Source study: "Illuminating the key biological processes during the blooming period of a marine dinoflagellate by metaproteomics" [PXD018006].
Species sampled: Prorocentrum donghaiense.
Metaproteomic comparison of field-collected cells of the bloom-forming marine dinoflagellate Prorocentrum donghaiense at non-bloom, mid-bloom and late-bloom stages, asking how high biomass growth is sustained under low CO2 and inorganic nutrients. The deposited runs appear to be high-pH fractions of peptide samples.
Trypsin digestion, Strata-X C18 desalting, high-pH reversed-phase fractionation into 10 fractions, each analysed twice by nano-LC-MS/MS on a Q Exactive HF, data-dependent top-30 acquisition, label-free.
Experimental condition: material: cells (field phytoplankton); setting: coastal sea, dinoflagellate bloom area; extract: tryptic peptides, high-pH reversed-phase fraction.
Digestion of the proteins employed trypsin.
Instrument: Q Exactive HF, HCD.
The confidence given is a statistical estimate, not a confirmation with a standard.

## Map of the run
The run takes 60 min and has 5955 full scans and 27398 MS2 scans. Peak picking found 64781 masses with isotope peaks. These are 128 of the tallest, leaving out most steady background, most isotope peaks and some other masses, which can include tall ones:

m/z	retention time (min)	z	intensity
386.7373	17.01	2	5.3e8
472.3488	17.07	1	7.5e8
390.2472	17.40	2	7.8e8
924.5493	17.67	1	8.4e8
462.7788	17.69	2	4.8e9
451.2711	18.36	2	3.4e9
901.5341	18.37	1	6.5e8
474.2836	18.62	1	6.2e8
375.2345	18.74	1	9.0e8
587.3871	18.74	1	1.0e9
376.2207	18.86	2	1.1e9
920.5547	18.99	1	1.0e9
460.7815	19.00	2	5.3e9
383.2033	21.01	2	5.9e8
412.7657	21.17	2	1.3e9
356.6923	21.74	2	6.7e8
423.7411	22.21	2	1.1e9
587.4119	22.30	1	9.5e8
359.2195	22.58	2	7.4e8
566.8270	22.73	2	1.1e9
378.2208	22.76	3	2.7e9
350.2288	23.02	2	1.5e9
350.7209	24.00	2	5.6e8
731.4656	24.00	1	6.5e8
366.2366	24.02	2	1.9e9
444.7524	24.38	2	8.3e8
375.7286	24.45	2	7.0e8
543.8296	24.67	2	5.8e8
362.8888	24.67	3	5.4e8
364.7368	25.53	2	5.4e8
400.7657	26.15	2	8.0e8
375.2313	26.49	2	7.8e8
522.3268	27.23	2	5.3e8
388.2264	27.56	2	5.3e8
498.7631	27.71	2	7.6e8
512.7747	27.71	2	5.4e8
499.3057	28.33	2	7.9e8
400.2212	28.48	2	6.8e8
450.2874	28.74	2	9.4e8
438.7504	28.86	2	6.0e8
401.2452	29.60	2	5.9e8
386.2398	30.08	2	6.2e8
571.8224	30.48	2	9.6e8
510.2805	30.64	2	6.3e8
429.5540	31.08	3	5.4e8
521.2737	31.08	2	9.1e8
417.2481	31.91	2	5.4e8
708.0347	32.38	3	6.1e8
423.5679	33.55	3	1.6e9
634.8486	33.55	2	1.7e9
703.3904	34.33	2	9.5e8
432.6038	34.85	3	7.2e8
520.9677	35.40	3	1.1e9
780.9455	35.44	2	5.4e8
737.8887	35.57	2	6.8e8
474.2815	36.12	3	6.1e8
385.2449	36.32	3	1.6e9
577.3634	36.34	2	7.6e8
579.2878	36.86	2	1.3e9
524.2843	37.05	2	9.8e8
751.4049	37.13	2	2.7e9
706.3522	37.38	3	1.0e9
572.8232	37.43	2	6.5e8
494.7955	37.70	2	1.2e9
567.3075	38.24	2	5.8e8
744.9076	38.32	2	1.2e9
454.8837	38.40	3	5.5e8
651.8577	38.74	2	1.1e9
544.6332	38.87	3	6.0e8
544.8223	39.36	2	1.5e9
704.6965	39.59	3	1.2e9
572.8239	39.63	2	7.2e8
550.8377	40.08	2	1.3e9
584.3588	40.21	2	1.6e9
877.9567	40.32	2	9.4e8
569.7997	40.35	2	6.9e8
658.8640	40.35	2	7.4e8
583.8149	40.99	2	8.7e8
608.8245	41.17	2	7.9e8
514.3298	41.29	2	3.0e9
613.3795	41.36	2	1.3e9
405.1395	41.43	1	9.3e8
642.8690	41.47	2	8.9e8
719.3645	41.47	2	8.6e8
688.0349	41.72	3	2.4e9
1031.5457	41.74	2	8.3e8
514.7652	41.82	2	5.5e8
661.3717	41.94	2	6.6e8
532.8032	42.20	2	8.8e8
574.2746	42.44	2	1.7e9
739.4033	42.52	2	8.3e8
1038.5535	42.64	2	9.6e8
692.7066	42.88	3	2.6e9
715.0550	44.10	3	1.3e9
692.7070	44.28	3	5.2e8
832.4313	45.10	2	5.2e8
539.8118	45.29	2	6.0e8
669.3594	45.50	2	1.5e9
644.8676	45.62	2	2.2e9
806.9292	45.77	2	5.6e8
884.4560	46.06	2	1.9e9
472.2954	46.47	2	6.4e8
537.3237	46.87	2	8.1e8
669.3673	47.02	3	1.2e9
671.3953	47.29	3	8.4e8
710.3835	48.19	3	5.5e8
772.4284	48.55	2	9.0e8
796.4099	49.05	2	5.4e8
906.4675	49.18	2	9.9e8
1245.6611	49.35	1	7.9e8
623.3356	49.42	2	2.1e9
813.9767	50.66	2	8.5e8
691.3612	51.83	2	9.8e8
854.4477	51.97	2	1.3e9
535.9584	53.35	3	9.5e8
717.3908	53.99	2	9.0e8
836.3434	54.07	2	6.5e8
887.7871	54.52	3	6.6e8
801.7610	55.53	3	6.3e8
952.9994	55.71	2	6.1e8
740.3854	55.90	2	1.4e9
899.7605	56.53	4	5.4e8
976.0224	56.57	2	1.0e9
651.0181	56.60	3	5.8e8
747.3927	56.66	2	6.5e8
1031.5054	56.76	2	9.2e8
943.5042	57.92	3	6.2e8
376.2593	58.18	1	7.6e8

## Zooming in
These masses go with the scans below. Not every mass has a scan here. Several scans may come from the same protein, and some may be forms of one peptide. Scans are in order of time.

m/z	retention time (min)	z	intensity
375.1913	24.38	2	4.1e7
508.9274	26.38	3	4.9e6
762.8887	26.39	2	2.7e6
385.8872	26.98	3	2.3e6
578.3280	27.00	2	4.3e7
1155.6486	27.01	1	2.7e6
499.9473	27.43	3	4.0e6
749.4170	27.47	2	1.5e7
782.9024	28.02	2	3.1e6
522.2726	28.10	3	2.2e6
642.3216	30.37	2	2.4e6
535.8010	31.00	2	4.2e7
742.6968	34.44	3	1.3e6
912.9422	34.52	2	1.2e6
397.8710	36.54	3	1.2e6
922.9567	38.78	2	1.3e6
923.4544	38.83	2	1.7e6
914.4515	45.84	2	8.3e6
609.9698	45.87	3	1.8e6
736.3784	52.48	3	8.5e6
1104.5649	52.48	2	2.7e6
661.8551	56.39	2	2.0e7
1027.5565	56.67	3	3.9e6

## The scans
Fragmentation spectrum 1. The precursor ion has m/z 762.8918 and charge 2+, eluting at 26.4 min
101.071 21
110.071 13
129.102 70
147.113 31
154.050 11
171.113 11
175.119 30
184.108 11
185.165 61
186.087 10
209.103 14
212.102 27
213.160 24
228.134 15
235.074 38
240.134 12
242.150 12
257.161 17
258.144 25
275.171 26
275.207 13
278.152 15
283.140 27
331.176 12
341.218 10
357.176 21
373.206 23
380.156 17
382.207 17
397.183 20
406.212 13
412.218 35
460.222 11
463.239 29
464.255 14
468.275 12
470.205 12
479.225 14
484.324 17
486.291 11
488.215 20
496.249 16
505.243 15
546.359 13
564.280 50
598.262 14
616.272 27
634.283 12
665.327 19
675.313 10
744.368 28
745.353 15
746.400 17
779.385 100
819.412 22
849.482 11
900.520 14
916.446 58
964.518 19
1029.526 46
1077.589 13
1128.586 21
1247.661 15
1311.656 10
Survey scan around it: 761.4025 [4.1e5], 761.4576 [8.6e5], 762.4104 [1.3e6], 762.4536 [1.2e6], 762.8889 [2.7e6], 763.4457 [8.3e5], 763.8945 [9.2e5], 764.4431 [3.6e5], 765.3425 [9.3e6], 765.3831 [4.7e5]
Rank 1: NPGQVIHPGVMYGR (90%)
Protein: Opine dehydrogenase domain-containing protein (PCOR1329_LOCUS15745, A0ABN9QYK9, Prorocentrum cordatum)
Assigned peaks: 175.119 (y1) | 779.385 (y7) | 916.446 (y8) | 1029.526 (y9) | 1128.586 (y10) | 212.102 (b2) | 397.183 (b4) | 496.249 (b5) | 746.400 (b7) | 380.156 (b4-NH3) | 479.225 (b5-NH3) | 184.108 (a2) | 283.140 (PGQ internal) | 341.218 (QVI internal) | 382.207 (PGQV internal) | 101.071 (imm. Q) | 110.071 (imm. H)

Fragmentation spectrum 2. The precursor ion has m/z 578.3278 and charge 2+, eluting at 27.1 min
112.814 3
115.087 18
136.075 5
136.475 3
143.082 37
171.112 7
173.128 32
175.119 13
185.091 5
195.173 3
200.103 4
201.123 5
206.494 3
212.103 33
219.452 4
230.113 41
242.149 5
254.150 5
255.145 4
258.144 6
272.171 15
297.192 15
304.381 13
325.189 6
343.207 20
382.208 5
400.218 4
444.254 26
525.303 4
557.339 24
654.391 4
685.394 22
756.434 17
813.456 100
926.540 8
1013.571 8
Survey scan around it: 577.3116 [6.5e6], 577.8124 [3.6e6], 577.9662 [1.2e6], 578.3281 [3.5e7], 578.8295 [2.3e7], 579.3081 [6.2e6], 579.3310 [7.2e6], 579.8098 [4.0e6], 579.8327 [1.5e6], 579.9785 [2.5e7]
Rank 1: AASLGAQLTAPR (99%)
Protein: 2-oxoglutarate dehydrogenase, mitochondrial (PCOR1329_LOCUS32850, A0ABN9SUZ5, Prorocentrum cordatum)
Assigned peaks: 175.119 (y1) | 272.171 (y2) | 343.207 (y3) | 444.254 (y4) | 557.339 (y5) | 685.394 (y6) | 756.434 (y7) | 926.540 (y9) | 1013.571 (y10) | 143.082 (b2) | 230.113 (b3) | 400.218 (b5) | 255.145 (y2-NH3) | 212.103 (b3-H2O) | 325.189 (b4-H2O) | 382.208 (b5-H2O) | 115.087 (a2) | 171.112 (LG internal) | 173.128 (SL-CO internal) | 200.103 (AQ internal) | 201.123 (SL internal) | 242.149 (QL internal) | 258.144 (SLG internal)

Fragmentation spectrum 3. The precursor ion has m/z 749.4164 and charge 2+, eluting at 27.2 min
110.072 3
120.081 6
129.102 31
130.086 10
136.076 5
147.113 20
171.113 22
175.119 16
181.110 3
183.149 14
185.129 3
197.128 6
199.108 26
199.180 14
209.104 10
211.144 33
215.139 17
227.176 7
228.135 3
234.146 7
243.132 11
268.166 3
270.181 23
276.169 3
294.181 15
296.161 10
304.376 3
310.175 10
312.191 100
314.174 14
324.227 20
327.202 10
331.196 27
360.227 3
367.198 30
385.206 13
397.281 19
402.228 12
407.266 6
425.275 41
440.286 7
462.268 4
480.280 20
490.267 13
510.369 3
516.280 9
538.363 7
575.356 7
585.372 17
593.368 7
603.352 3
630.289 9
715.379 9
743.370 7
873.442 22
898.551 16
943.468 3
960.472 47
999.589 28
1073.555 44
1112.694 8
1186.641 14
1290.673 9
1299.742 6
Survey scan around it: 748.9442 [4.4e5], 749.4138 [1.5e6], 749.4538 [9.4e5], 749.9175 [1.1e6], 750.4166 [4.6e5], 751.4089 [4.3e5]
Rank 1: TPLIISGTAQNAPSK (99%)
Protein: a variant or close relative of Protein translocase subunit SecA (PCOR1329_LOCUS881, A0ABN9P939, Prorocentrum cordatum)
Assigned peaks: 147.113 (y1) | 234.146 (y2) | 331.196 (y3) | 402.228 (y4) | 516.280 (y5) | 715.379 (y7) | 873.442 (y9) | 960.472 (y10) | 1073.555 (y11) | 1186.641 (y12) | 1299.742 (y13) | 199.108 (b2) | 312.191 (b3) | 425.275 (b4) | 538.363 (b5) | 129.102 (y1-H2O) | 130.086 (y1-NH3) | 314.174 (y3-NH3) | 385.206 (y4-NH3) | 294.181 (b3-H2O) | 407.266 (b4-H2O) | 171.113 (a2) | 397.281 (a4) | 183.149 (PL-CO internal) | 199.180 (LI-CO internal) | 211.144 (PL internal) | 227.176 (LI internal) | 324.227 (PLI internal)

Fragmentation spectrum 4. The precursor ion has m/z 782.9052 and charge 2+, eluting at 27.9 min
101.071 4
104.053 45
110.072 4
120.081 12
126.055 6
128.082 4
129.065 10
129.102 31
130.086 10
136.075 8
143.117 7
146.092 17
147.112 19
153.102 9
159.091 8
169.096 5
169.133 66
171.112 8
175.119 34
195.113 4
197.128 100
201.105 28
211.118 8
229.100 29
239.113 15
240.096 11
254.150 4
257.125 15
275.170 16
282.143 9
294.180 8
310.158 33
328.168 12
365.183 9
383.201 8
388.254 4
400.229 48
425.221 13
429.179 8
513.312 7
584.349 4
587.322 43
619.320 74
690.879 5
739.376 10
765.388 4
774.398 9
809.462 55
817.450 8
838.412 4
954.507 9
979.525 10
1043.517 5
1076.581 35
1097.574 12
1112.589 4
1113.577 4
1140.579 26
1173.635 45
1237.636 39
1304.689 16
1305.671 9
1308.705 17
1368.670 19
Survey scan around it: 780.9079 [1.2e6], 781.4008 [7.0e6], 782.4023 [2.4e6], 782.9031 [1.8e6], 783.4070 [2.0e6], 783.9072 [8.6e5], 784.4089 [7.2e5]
Rank 1: VPMPPAM(+31.99)PQALPAGR (90%)
Protein: CSD domain-containing protein (PCOR1329_LOCUS25688, A0ABN9S1I9, Prorocentrum cordatum)
Assigned peaks: 175.119 (y1) | 400.229 (y4) | 513.312 (y5) | 584.349 (y6) | 809.462 (y8) | 1140.579 (y11) | 1237.636 (y12) | 619.320 (y12++) | 1368.670 (y13) | 197.128 (b2) | 328.168 (b3) | 425.221 (b4) | 383.201 (y4-NH3) | 310.158 (b3-H2O) | 169.133 (a2) | 129.065 (AG internal) | 169.096 (PA internal) | 195.113 (PP internal) | 201.105 (PM-CO internal) | 229.100 (PM internal) | 429.179 (PPAM(+31.99) internal) | 101.071 (imm. Q) | 104.053 (imm. M)

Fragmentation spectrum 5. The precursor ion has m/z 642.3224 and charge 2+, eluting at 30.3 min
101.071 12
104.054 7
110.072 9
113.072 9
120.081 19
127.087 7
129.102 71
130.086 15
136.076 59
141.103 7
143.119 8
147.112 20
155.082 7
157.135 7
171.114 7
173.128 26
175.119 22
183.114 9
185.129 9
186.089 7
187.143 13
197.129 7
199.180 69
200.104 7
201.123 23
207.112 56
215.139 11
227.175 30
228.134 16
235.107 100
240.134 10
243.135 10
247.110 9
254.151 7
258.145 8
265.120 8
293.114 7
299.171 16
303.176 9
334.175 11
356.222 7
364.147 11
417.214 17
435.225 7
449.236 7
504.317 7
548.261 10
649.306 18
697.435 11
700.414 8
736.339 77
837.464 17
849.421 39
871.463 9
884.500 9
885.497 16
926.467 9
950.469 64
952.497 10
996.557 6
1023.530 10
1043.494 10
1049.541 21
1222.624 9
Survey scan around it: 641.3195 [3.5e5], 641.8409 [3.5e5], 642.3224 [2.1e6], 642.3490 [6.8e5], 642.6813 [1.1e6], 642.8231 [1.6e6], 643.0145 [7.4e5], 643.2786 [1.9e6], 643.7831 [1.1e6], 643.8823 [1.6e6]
Rank 1: YAVTISTNMAGR (99%)
Protein: Protein translocase subunit SecA (PCOR1329_LOCUS881, A0ABN9P939, Prorocentrum cordatum)
Assigned peaks: 175.119 (y1) | 303.176 (y3) | 548.261 (y5) | 649.306 (y6) | 736.339 (y7) | 849.421 (y8) | 950.469 (y9) | 1049.541 (y10) | 235.107 (b2) | 334.175 (b3) | 435.225 (b4) | 417.214 (b4-H2O) | 207.112 (a2) | 143.119 (AV-CO internal) | 171.114 (AV internal) | 173.128 (VT-CO internal) | 183.114 (VT-H2O internal) | 187.143 (TI-CO internal) | 197.129 (TI-H2O internal) | 201.123 (VT internal) | 215.139 (TI internal) | 104.054 (imm. M) | 136.076 (imm. Y)

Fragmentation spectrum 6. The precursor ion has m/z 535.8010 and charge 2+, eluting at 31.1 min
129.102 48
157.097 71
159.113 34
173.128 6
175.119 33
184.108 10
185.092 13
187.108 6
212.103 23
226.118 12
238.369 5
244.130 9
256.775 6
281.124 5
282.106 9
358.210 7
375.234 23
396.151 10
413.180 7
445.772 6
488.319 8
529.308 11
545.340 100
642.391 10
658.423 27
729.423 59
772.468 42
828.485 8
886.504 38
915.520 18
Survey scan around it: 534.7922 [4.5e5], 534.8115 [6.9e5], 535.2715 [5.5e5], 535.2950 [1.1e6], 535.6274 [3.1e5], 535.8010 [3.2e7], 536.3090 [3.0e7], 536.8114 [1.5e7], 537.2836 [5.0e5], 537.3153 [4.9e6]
Rank 1: SPNNLGISLR (99%)
Protein: Opine dehydrogenase domain-containing protein (PCOR1329_LOCUS15745, A0ABN9QYK9, Prorocentrum cordatum)
Assigned peaks: 175.119 (y1) | 375.234 (y3) | 488.319 (y4) | 545.340 (y5) | 658.423 (y6) | 772.468 (y7) | 886.504 (y8) | 185.092 (b2) | 413.180 (b4) | 358.210 (y3-NH3) | 281.124 (b3-H2O) | 282.106 (b3-NH3) | 396.151 (b4-NH3) | 157.097 (a2) | 184.108 (PN-CO internal) | 212.103 (PN internal)

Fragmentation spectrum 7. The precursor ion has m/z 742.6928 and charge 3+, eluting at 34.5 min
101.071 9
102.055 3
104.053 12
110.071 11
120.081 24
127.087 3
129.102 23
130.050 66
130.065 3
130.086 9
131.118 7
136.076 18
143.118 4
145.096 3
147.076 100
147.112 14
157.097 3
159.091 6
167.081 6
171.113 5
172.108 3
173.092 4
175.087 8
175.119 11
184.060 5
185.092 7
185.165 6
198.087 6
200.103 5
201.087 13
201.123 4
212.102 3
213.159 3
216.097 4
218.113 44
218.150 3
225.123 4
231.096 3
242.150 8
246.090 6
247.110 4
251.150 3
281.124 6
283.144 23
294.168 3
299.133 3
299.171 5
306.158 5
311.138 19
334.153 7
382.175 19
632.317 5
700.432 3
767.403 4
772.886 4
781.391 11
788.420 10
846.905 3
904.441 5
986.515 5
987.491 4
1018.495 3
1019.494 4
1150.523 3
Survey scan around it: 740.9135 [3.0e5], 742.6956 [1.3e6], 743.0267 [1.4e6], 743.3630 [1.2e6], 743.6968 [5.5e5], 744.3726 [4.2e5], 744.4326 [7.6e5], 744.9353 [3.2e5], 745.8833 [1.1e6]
Rank 1: FYAIHRPTPTFTEMNTTAQ (99%)
Protein: ATP synthase subunit beta (PCOR1329_LOCUS64406, A0ABN9W8K3, Prorocentrum cordatum)
Assigned peaks: 147.076 (y1) | 218.113 (y2) | 311.138 (b2) | 382.175 (b3) | 632.317 (b5) | 788.420 (b6) | 986.515 (b8) | 781.391 (b13++) | 846.905 (b14++) | 130.050 (y1-NH3) | 200.103 (y2-H2O) | 201.087 (y2-NH3) | 772.886 (b13-NH3++) | 283.144 (a2) | 145.096 (TA-CO internal) | 173.092 (TA internal) | 198.087 (NT-H2O internal) | 216.097 (NT internal) | 231.096 (TE internal) | 246.090 (MN internal) | 251.150 (IH internal) | 294.168 (HR internal) | 101.071 (imm. Q) | 102.055 (imm. E) | 104.053 (imm. M) | 110.071 (imm. H) | 120.081 (imm. F) | 136.076 (imm. Y)

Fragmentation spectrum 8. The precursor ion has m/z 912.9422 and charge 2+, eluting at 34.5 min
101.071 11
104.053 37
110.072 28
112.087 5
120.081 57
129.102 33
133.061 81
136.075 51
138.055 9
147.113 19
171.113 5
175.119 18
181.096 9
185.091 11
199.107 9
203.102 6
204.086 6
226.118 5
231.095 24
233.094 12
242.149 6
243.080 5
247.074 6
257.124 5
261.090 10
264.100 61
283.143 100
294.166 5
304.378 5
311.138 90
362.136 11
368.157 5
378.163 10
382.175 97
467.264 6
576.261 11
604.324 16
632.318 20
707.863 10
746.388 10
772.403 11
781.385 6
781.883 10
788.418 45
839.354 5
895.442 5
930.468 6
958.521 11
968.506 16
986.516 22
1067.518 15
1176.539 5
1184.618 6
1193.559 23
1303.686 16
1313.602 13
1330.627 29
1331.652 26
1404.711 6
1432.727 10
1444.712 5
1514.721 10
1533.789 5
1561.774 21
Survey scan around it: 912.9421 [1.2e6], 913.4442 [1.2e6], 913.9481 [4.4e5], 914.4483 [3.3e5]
Compared with scan 7, the neutral mass is about 401.19 Da lighter. Shared peaks include scan 7's b2, b3, b5, b6, b8 and b13++.
Rank 1: FYAIHRPTPTFTEMN (99%)
Protein: ATP synthase subunit beta (PCOR1329_LOCUS64406, A0ABN9W8K3, Prorocentrum cordatum)
Assigned peaks: 133.061 (y1) | 264.100 (y2) | 839.354 (y7) | 1193.559 (y10) | 1330.627 (y11) | 311.138 (b2) | 382.175 (b3) | 632.318 (b5) | 788.418 (b6) | 986.516 (b8) | 1184.618 (b10) | 1432.727 (b12) | 1561.774 (b13) | 781.385 (b13++) | 247.074 (y2-NH3) | 1176.539 (y10-NH3) | 1313.602 (y11-NH3) | 968.506 (b8-H2O) | 707.863 (b12-H2O++) | 283.143 (a2) | 604.324 (a5) | 958.521 (a8) | 1533.789 (a13) | 171.113 (PT-CO internal) | 181.096 (PT-H2O internal) | 199.107 (PT internal) | 203.102 (TE-CO internal) | 231.095 (TE internal) | 233.094 (EM-CO internal) | 243.080 (EM-H2O internal) | 261.090 (EM internal) | 294.166 (HR internal) | 362.136 (TEM internal) | 378.163 (FTE internal) | 576.261 (PTFTE internal) | 104.053 (imm. M) | 110.072 (imm. H) | 112.087 (imm. R-NH3) | 120.081 (imm. F) | 136.075 (imm. Y) | 781.883 (b13++ isotope)

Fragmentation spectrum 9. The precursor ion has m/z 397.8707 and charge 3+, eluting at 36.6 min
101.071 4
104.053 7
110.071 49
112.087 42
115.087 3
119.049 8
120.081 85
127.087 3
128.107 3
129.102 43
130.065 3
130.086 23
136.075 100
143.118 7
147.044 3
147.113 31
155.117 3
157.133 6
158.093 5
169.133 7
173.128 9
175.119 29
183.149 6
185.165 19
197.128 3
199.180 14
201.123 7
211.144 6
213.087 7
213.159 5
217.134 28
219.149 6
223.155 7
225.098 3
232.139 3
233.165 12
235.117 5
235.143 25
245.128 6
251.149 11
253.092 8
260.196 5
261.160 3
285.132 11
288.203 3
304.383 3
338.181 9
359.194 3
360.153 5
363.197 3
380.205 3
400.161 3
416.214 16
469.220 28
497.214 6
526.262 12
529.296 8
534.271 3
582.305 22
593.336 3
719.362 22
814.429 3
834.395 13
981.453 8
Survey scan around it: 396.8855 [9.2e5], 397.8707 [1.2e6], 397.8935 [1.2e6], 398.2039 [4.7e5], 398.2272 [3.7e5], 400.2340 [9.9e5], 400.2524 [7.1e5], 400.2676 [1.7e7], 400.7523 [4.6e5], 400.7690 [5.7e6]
Rank 1: no peptide assigned

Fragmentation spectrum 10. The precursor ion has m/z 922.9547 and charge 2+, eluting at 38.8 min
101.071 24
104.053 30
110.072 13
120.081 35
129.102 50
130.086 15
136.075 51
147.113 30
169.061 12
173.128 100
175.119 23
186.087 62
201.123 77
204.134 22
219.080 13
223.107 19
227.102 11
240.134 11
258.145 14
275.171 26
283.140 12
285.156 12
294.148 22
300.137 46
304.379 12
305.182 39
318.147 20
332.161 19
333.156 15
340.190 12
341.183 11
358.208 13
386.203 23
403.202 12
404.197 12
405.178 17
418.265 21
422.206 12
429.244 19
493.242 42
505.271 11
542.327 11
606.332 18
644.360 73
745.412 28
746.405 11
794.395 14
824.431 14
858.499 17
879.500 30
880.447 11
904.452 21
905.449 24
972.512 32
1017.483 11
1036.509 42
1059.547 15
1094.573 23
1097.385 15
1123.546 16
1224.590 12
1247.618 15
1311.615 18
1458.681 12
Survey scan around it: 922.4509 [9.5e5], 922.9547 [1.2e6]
Rank 1: TVGQFSTSPDAFLAQM(+15.99)K via the M+1 peak (99%)
Protein: Protein translocase subunit SecA (PCOR1329_LOCUS881, A0ABN9P939, Prorocentrum cordatum)
Assigned peaks: 147.113 (y1) | 294.148 (y2) | 422.206 (y3) | 493.242 (y4) | 606.332 (y5) | 824.431 (y7) | 1036.509 (y9) | 1123.546 (y10) | 1224.590 (y11) | 1311.615 (y12) | 1458.681 (y13) | 201.123 (b2) | 258.145 (b3) | 386.203 (b4) | 129.102 (y1-H2O) | 130.086 (y1-NH3) | 404.197 (y3-H2O) | 405.178 (y3-NH3) | 429.244 (y4-CH4SO) | 542.327 (y5-CH4SO) | 972.512 (y9-CH4SO) | 1059.547 (y10-CH4SO) | 1247.618 (y12-CH4SO) | 240.134 (b3-H2O) | 173.128 (a2) | 358.208 (a4) | 285.156 (VGQ internal) | 333.156 (GQF internal) | 101.071 (imm. Q) | 104.053 (imm. M) | 120.081 (imm. F)

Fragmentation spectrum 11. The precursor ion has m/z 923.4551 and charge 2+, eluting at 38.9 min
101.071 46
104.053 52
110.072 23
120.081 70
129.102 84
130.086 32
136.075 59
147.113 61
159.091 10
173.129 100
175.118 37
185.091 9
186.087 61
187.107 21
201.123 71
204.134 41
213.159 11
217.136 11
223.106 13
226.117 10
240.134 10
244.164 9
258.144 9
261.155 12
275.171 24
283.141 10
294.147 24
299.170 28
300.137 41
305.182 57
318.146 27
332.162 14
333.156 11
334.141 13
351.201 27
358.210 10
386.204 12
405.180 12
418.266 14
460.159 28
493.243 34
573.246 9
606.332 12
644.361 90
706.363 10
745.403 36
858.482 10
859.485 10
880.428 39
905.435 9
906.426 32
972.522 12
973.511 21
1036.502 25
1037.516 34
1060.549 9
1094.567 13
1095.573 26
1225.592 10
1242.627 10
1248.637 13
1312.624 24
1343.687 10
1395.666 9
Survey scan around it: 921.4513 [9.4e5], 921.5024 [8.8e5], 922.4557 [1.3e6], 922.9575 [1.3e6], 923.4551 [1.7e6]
Rank 1: TVGQFSTSPDAFLAQM(+15.99)K via the M+2 peak (99%)
Protein: Protein translocase subunit SecA (PCOR1329_LOCUS881, A0ABN9P939, Prorocentrum cordatum)
Assigned peaks: 147.113 (y1) | 294.147 (y2) | 493.243 (y4) | 606.332 (y5) | 1036.502 (y9) | 201.123 (b2) | 258.144 (b3) | 386.204 (b4) | 905.435 (b9) | 129.102 (y1-H2O) | 130.086 (y1-NH3) | 405.180 (y3-NH3) | 240.134 (b3-H2O) | 173.129 (a2) | 358.210 (a4) | 333.156 (GQF internal) | 334.141 (DAF internal) | 101.071 (imm. Q) | 104.053 (imm. M) | 120.081 (imm. F)

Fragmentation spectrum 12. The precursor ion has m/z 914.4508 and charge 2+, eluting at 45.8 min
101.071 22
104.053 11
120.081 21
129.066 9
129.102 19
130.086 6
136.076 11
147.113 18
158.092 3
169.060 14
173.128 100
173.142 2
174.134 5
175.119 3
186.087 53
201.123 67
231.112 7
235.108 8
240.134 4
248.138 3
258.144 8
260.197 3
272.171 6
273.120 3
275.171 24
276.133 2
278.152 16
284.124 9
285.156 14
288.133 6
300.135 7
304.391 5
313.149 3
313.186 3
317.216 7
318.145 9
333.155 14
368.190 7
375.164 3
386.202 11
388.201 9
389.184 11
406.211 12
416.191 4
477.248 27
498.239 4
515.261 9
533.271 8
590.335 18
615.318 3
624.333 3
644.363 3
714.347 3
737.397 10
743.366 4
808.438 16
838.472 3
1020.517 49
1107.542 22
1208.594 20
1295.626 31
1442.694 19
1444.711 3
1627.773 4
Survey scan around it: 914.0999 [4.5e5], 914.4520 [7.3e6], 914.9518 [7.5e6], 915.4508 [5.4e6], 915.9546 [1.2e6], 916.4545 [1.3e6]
Rank 1: TVGQFSTSPDAFLAQMK (99%)
Protein: Protein translocase subunit SecA (PCOR1329_LOCUS881, A0ABN9P939, Prorocentrum cordatum)
Assigned peaks: 147.113 (y1) | 278.152 (y2) | 406.211 (y3) | 477.248 (y4) | 590.335 (y5) | 737.397 (y6) | 808.438 (y7) | 1020.517 (y9) | 1107.542 (y10) | 1208.594 (y11) | 1295.626 (y12) | 1442.694 (y13) | 1627.773 (y15) | 201.123 (b2) | 258.144 (b3) | 386.202 (b4) | 533.271 (b5) | 129.102 (y1-H2O) | 130.086 (y1-NH3) | 388.201 (y3-H2O) | 389.184 (y3-NH3) | 240.134 (b3-H2O) | 368.190 (b4-H2O) | 515.261 (b5-H2O) | 173.128 (a2) | 158.092 (GQ-CO internal) | 186.087 (GQ internal) | 235.108 (FS internal) | 248.138 (QF-CO internal) | 276.133 (QF internal) | 284.124 (PDA internal) | 285.156 (VGQ internal) | 313.186 (LAQ internal) | 333.155 (GQF internal) | 101.071 (imm. Q) | 104.053 (imm. M) | 120.081 (imm. F) | 174.134 (a2 isotope)

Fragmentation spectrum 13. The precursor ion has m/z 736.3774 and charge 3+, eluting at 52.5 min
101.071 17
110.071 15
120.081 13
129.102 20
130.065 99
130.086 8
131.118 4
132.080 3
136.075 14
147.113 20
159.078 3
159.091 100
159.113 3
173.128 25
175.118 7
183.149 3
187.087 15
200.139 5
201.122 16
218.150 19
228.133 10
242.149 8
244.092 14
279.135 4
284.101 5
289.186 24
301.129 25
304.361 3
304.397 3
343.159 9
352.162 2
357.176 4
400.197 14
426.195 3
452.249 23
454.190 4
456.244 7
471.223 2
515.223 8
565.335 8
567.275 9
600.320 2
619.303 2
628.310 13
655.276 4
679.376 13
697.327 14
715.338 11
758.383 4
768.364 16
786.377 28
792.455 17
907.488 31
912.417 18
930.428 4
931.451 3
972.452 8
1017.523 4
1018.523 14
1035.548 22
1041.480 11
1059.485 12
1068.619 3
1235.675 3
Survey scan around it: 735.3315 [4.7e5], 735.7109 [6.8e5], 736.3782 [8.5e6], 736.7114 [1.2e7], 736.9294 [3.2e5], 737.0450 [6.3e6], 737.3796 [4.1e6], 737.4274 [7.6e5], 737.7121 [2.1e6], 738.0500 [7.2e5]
Rank 1: YHVDLSAWSLQDLNLYAAK (99%)
Protein: Glycosyl transferase family 25 domain-containing protein (PCOR1329_LOCUS47808, A0ABN9UEB7, Prorocentrum cordatum)
Assigned peaks: 147.113 (y1) | 218.150 (y2) | 289.186 (y3) | 452.249 (y4) | 565.335 (y5) | 679.376 (y6) | 792.455 (y7) | 907.488 (y8) | 1035.548 (y9) | 1235.675 (y11) | 301.129 (b2) | 400.197 (b3) | 515.223 (b4) | 628.310 (b5) | 715.338 (b6) | 786.377 (b7) | 972.452 (b8) | 1059.485 (b9) | 129.102 (y1-H2O) | 130.086 (y1-NH3) | 200.139 (y2-H2O) | 201.122 (y2-NH3) | 1017.523 (y9-H2O) | 1018.523 (y9-NH3) | 697.327 (b6-H2O) | 768.364 (b7-H2O) | 1041.480 (b9-H2O) | 758.383 (a7) | 159.078 (SA internal) | 228.133 (LN internal) | 242.149 (LQ internal) | 244.092 (QD internal) | 343.159 (DLN internal) | 352.162 (HVD internal) | 357.176 (LQD internal) | 456.244 (DLNL internal) | 471.223 (QDLN internal) | 101.071 (imm. Q) | 110.071 (imm. H) | 136.075 (imm. Y) | 159.091 (imm. W)

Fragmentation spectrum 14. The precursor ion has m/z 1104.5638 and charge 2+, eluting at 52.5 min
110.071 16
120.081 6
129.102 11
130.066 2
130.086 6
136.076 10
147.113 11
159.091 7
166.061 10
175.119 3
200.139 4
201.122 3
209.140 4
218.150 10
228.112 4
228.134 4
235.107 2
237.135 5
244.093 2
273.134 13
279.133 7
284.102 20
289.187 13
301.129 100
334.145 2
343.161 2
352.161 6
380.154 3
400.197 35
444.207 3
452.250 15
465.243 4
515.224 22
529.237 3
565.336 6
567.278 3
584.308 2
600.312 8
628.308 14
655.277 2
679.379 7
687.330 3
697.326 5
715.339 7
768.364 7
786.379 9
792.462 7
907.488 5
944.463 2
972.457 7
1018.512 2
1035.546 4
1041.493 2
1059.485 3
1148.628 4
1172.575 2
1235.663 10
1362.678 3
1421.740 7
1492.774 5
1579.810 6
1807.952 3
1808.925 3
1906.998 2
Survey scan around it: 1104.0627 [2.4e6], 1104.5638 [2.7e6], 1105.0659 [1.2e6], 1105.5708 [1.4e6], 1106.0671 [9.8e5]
Rank 1: YHVDLSAWSLQDLNLYAAK via the M+1 peak (99%)
Protein: Glycosyl transferase family 25 domain-containing protein (PCOR1329_LOCUS47808, A0ABN9UEB7, Prorocentrum cordatum)
Assigned peaks: 147.113 (y1) | 218.150 (y2) | 289.187 (y3) | 452.250 (y4) | 565.336 (y5) | 679.379 (y6) | 792.462 (y7) | 907.488 (y8) | 1035.546 (y9) | 1148.628 (y10) | 1235.663 (y11) | 1421.740 (y12) | 1492.774 (y13) | 1579.810 (y14) | 1906.998 (y17) | 301.129 (b2) | 400.197 (b3) | 515.224 (b4) | 628.308 (b5) | 715.339 (b6) | 786.379 (b7) | 972.457 (b8) | 1059.485 (b9) | 1172.575 (b10) | 129.102 (y1-H2O) | 130.086 (y1-NH3) | 200.139 (y2-H2O) | 201.122 (y2-NH3) | 1018.512 (y9-NH3) | 697.326 (b6-H2O) | 768.364 (b7-H2O) | 273.134 (a2) | 600.312 (a5) | 944.463 (a8) | 209.140 (HV-CO internal) | 228.134 (LN internal) | 235.107 (YA internal) | 237.135 (HV internal) | 244.093 (QD internal) | 343.161 (DLN internal) | 352.161 (HVD internal) | 444.207 (SLQD internal) | 465.243 (HVDL internal) | 110.071 (imm. H) | 136.076 (imm. Y) | 159.091 (imm. W)

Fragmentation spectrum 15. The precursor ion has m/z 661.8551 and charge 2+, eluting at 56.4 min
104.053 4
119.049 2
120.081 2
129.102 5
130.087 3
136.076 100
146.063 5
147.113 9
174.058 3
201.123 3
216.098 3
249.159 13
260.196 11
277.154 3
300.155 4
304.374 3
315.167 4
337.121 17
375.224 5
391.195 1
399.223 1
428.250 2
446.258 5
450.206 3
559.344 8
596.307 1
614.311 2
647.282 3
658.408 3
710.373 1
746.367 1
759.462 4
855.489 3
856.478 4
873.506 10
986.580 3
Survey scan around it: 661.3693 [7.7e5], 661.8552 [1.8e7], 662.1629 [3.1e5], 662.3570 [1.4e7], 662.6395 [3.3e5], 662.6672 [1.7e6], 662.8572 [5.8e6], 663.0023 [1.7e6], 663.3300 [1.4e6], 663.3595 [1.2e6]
Rank 1: (+42.01)-MYLNTVLADIK (99%)
Protein: Uncharacterized protein (PCOR1329_LOCUS53343, A0ABN9V2C1, Prorocentrum cordatum)
Assigned peaks: 147.113 (y1) | 260.196 (y2) | 375.224 (y3) | 446.258 (y4) | 559.344 (y5) | 658.408 (y6) | 759.462 (y7) | 873.506 (y8) | 986.580 (y9) | 174.058 (b1) | 337.121 (b2) | 450.206 (b3) | 129.102 (y1-H2O) | 130.087 (y1-NH3) | 428.250 (y4-H2O) | 855.489 (y8-H2O) | 856.478 (y8-NH3) | 647.282 (b5-H2O) | 146.063 (a1) | 201.123 (TV internal) | 216.098 (NT internal) | 249.159 (YL-CO internal) | 277.154 (YL internal) | 300.155 (LAD internal) | 315.167 (NTV internal) | 391.195 (YLN internal) | 399.223 (VLAD internal) | 104.053 (imm. M) | 136.076 (imm. Y)

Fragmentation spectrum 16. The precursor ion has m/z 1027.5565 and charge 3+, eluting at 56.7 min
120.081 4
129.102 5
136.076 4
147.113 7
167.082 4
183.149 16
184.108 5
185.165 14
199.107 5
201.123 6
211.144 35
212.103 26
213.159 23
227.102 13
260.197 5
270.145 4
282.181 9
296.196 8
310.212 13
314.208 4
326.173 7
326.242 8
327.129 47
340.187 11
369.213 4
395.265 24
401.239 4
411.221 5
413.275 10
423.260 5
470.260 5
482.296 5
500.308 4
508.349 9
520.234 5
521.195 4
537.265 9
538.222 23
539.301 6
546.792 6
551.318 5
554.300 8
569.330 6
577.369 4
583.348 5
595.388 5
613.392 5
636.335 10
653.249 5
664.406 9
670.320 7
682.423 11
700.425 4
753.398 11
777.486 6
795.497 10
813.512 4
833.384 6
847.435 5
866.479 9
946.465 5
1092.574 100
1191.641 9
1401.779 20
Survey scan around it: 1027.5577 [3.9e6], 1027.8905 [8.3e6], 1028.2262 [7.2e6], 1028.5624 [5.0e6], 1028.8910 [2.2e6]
Rank 1: VLLSISSLLTDPNPNDPLVPEIAQMYLK (99%)
Protein: UBC core domain-containing protein (PCOR1329_LOCUS10873, A0ABN9QDY8, Prorocentrum cordatum)
Assigned peaks: 147.113 (y1) | 260.197 (y2) | 423.260 (y3) | 554.300 (y4) | 753.398 (y6) | 866.479 (y7) | 1092.574 (y9) | 546.792 (y9++) | 1191.641 (y10) | 1401.779 (y12) | 213.159 (b2) | 326.242 (b3) | 413.275 (b4) | 613.392 (b6) | 700.425 (b7) | 813.512 (b8) | 129.102 (y1-H2O) | 395.265 (b4-H2O) | 508.349 (b5-H2O) | 795.497 (b8-H2O) | 185.165 (a2) | 183.149 (PL-CO internal) | 184.108 (PN-CO internal) | 199.107 (PE-CO internal) | 201.123 (LS internal) | 211.144 (PL internal) | 212.103 (PN internal) | 227.102 (PE internal) | 296.196 (LLS-H2O internal) | 310.212 (PLV internal) | 314.208 (LLS internal) | 326.173 (DPL internal) | 327.129 (DPN internal) | 340.187 (PEI internal) | 401.239 (LSIS internal) | 411.221 (PEIA internal) | 537.265 (PNDPL internal) | 538.222 (PNPND internal) | 636.335 (PNDPLV internal) | 670.320 (PEIAQM internal) | 136.076 (imm. Y)

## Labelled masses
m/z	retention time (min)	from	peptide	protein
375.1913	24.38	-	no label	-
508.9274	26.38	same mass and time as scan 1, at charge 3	NPGQVIHPGVMYGR	Opine dehydrogenase domain-containing protein (A0ABN9QYK9)
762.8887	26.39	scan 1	NPGQVIHPGVMYGR	Opine dehydrogenase domain-containing protein (A0ABN9QYK9)
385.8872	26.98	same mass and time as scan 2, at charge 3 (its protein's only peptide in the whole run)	AASLGAQLTAPR	2-oxoglutarate dehydrogenase, mitochondrial (A0ABN9SUZ5) (rests on one peptide)
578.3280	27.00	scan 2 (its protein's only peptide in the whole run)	AASLGAQLTAPR	2-oxoglutarate dehydrogenase, mitochondrial (A0ABN9SUZ5) (rests on one peptide)
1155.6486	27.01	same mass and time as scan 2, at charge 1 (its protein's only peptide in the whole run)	AASLGAQLTAPR	2-oxoglutarate dehydrogenase, mitochondrial (A0ABN9SUZ5) (rests on one peptide)
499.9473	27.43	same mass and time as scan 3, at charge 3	TPLIISGTAQNAPSK	a variant or close relative of Protein translocase subunit SecA (A0ABN9P939)
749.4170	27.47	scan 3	TPLIISGTAQNAPSK	a variant or close relative of Protein translocase subunit SecA (A0ABN9P939)
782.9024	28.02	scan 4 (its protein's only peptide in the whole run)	VPMPPAM(+31.99)PQALPAGR	CSD domain-containing protein (A0ABN9S1I9) (rests on one peptide)
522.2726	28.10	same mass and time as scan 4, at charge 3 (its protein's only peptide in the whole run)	VPMPPAM(+31.99)PQALPAGR	CSD domain-containing protein (A0ABN9S1I9) (rests on one peptide)
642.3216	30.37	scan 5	YAVTISTNMAGR	Protein translocase subunit SecA (A0ABN9P939)
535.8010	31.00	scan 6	SPNNLGISLR	Opine dehydrogenase domain-containing protein (A0ABN9QYK9)
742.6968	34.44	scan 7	FYAIHRPTPTFTEMNTTAQ	ATP synthase subunit beta (A0ABN9W8K3)
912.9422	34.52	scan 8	FYAIHRPTPTFTEMN	ATP synthase subunit beta (A0ABN9W8K3)
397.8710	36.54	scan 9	no label	-
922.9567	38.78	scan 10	TVGQFSTSPDAFLAQM(+15.99)K via the M+1 peak	Protein translocase subunit SecA (A0ABN9P939)
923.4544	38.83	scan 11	TVGQFSTSPDAFLAQM(+15.99)K via the M+2 peak	Protein translocase subunit SecA (A0ABN9P939)
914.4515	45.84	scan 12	TVGQFSTSPDAFLAQMK	Protein translocase subunit SecA (A0ABN9P939)
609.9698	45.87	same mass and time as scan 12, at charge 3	TVGQFSTSPDAFLAQMK	Protein translocase subunit SecA (A0ABN9P939)
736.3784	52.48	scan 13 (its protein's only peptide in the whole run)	YHVDLSAWSLQDLNLYAAK	Glycosyl transferase family 25 domain-containing protein (A0ABN9UEB7) (rests on one peptide)
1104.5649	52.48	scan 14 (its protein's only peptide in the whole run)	YHVDLSAWSLQDLNLYAAK via the M+1 peak	Glycosyl transferase family 25 domain-containing protein (A0ABN9UEB7) (rests on one peptide)
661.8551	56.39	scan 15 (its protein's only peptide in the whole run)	(+42.01)-MYLNTVLADIK	Uncharacterized protein (A0ABN9V2C1) (rests on one peptide)
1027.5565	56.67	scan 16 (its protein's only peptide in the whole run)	VLLSISSLLTDPNPNDPLVPEIAQMYLK	UBC core domain-containing protein (A0ABN9QDY8) (rests on one peptide)

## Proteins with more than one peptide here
- Scans 1 and 6: 2 peptides of Opine dehydrogenase domain-containing protein (PCOR1329_LOCUS15745, A0ABN9QYK9, Prorocentrum cordatum). These scans cover residues 82-105 of its 478 residues.
- Scans 3, 5, 10, 11 and 12: 3 peptides of Protein translocase subunit SecA (PCOR1329_LOCUS881, A0ABN9P939, Prorocentrum cordatum) or of its close relatives.
- Scans 7 and 8: 2 peptides of ATP synthase subunit beta (PCOR1329_LOCUS64406, A0ABN9W8K3, Prorocentrum cordatum). These scans cover residues 181-199 of its 548 residues.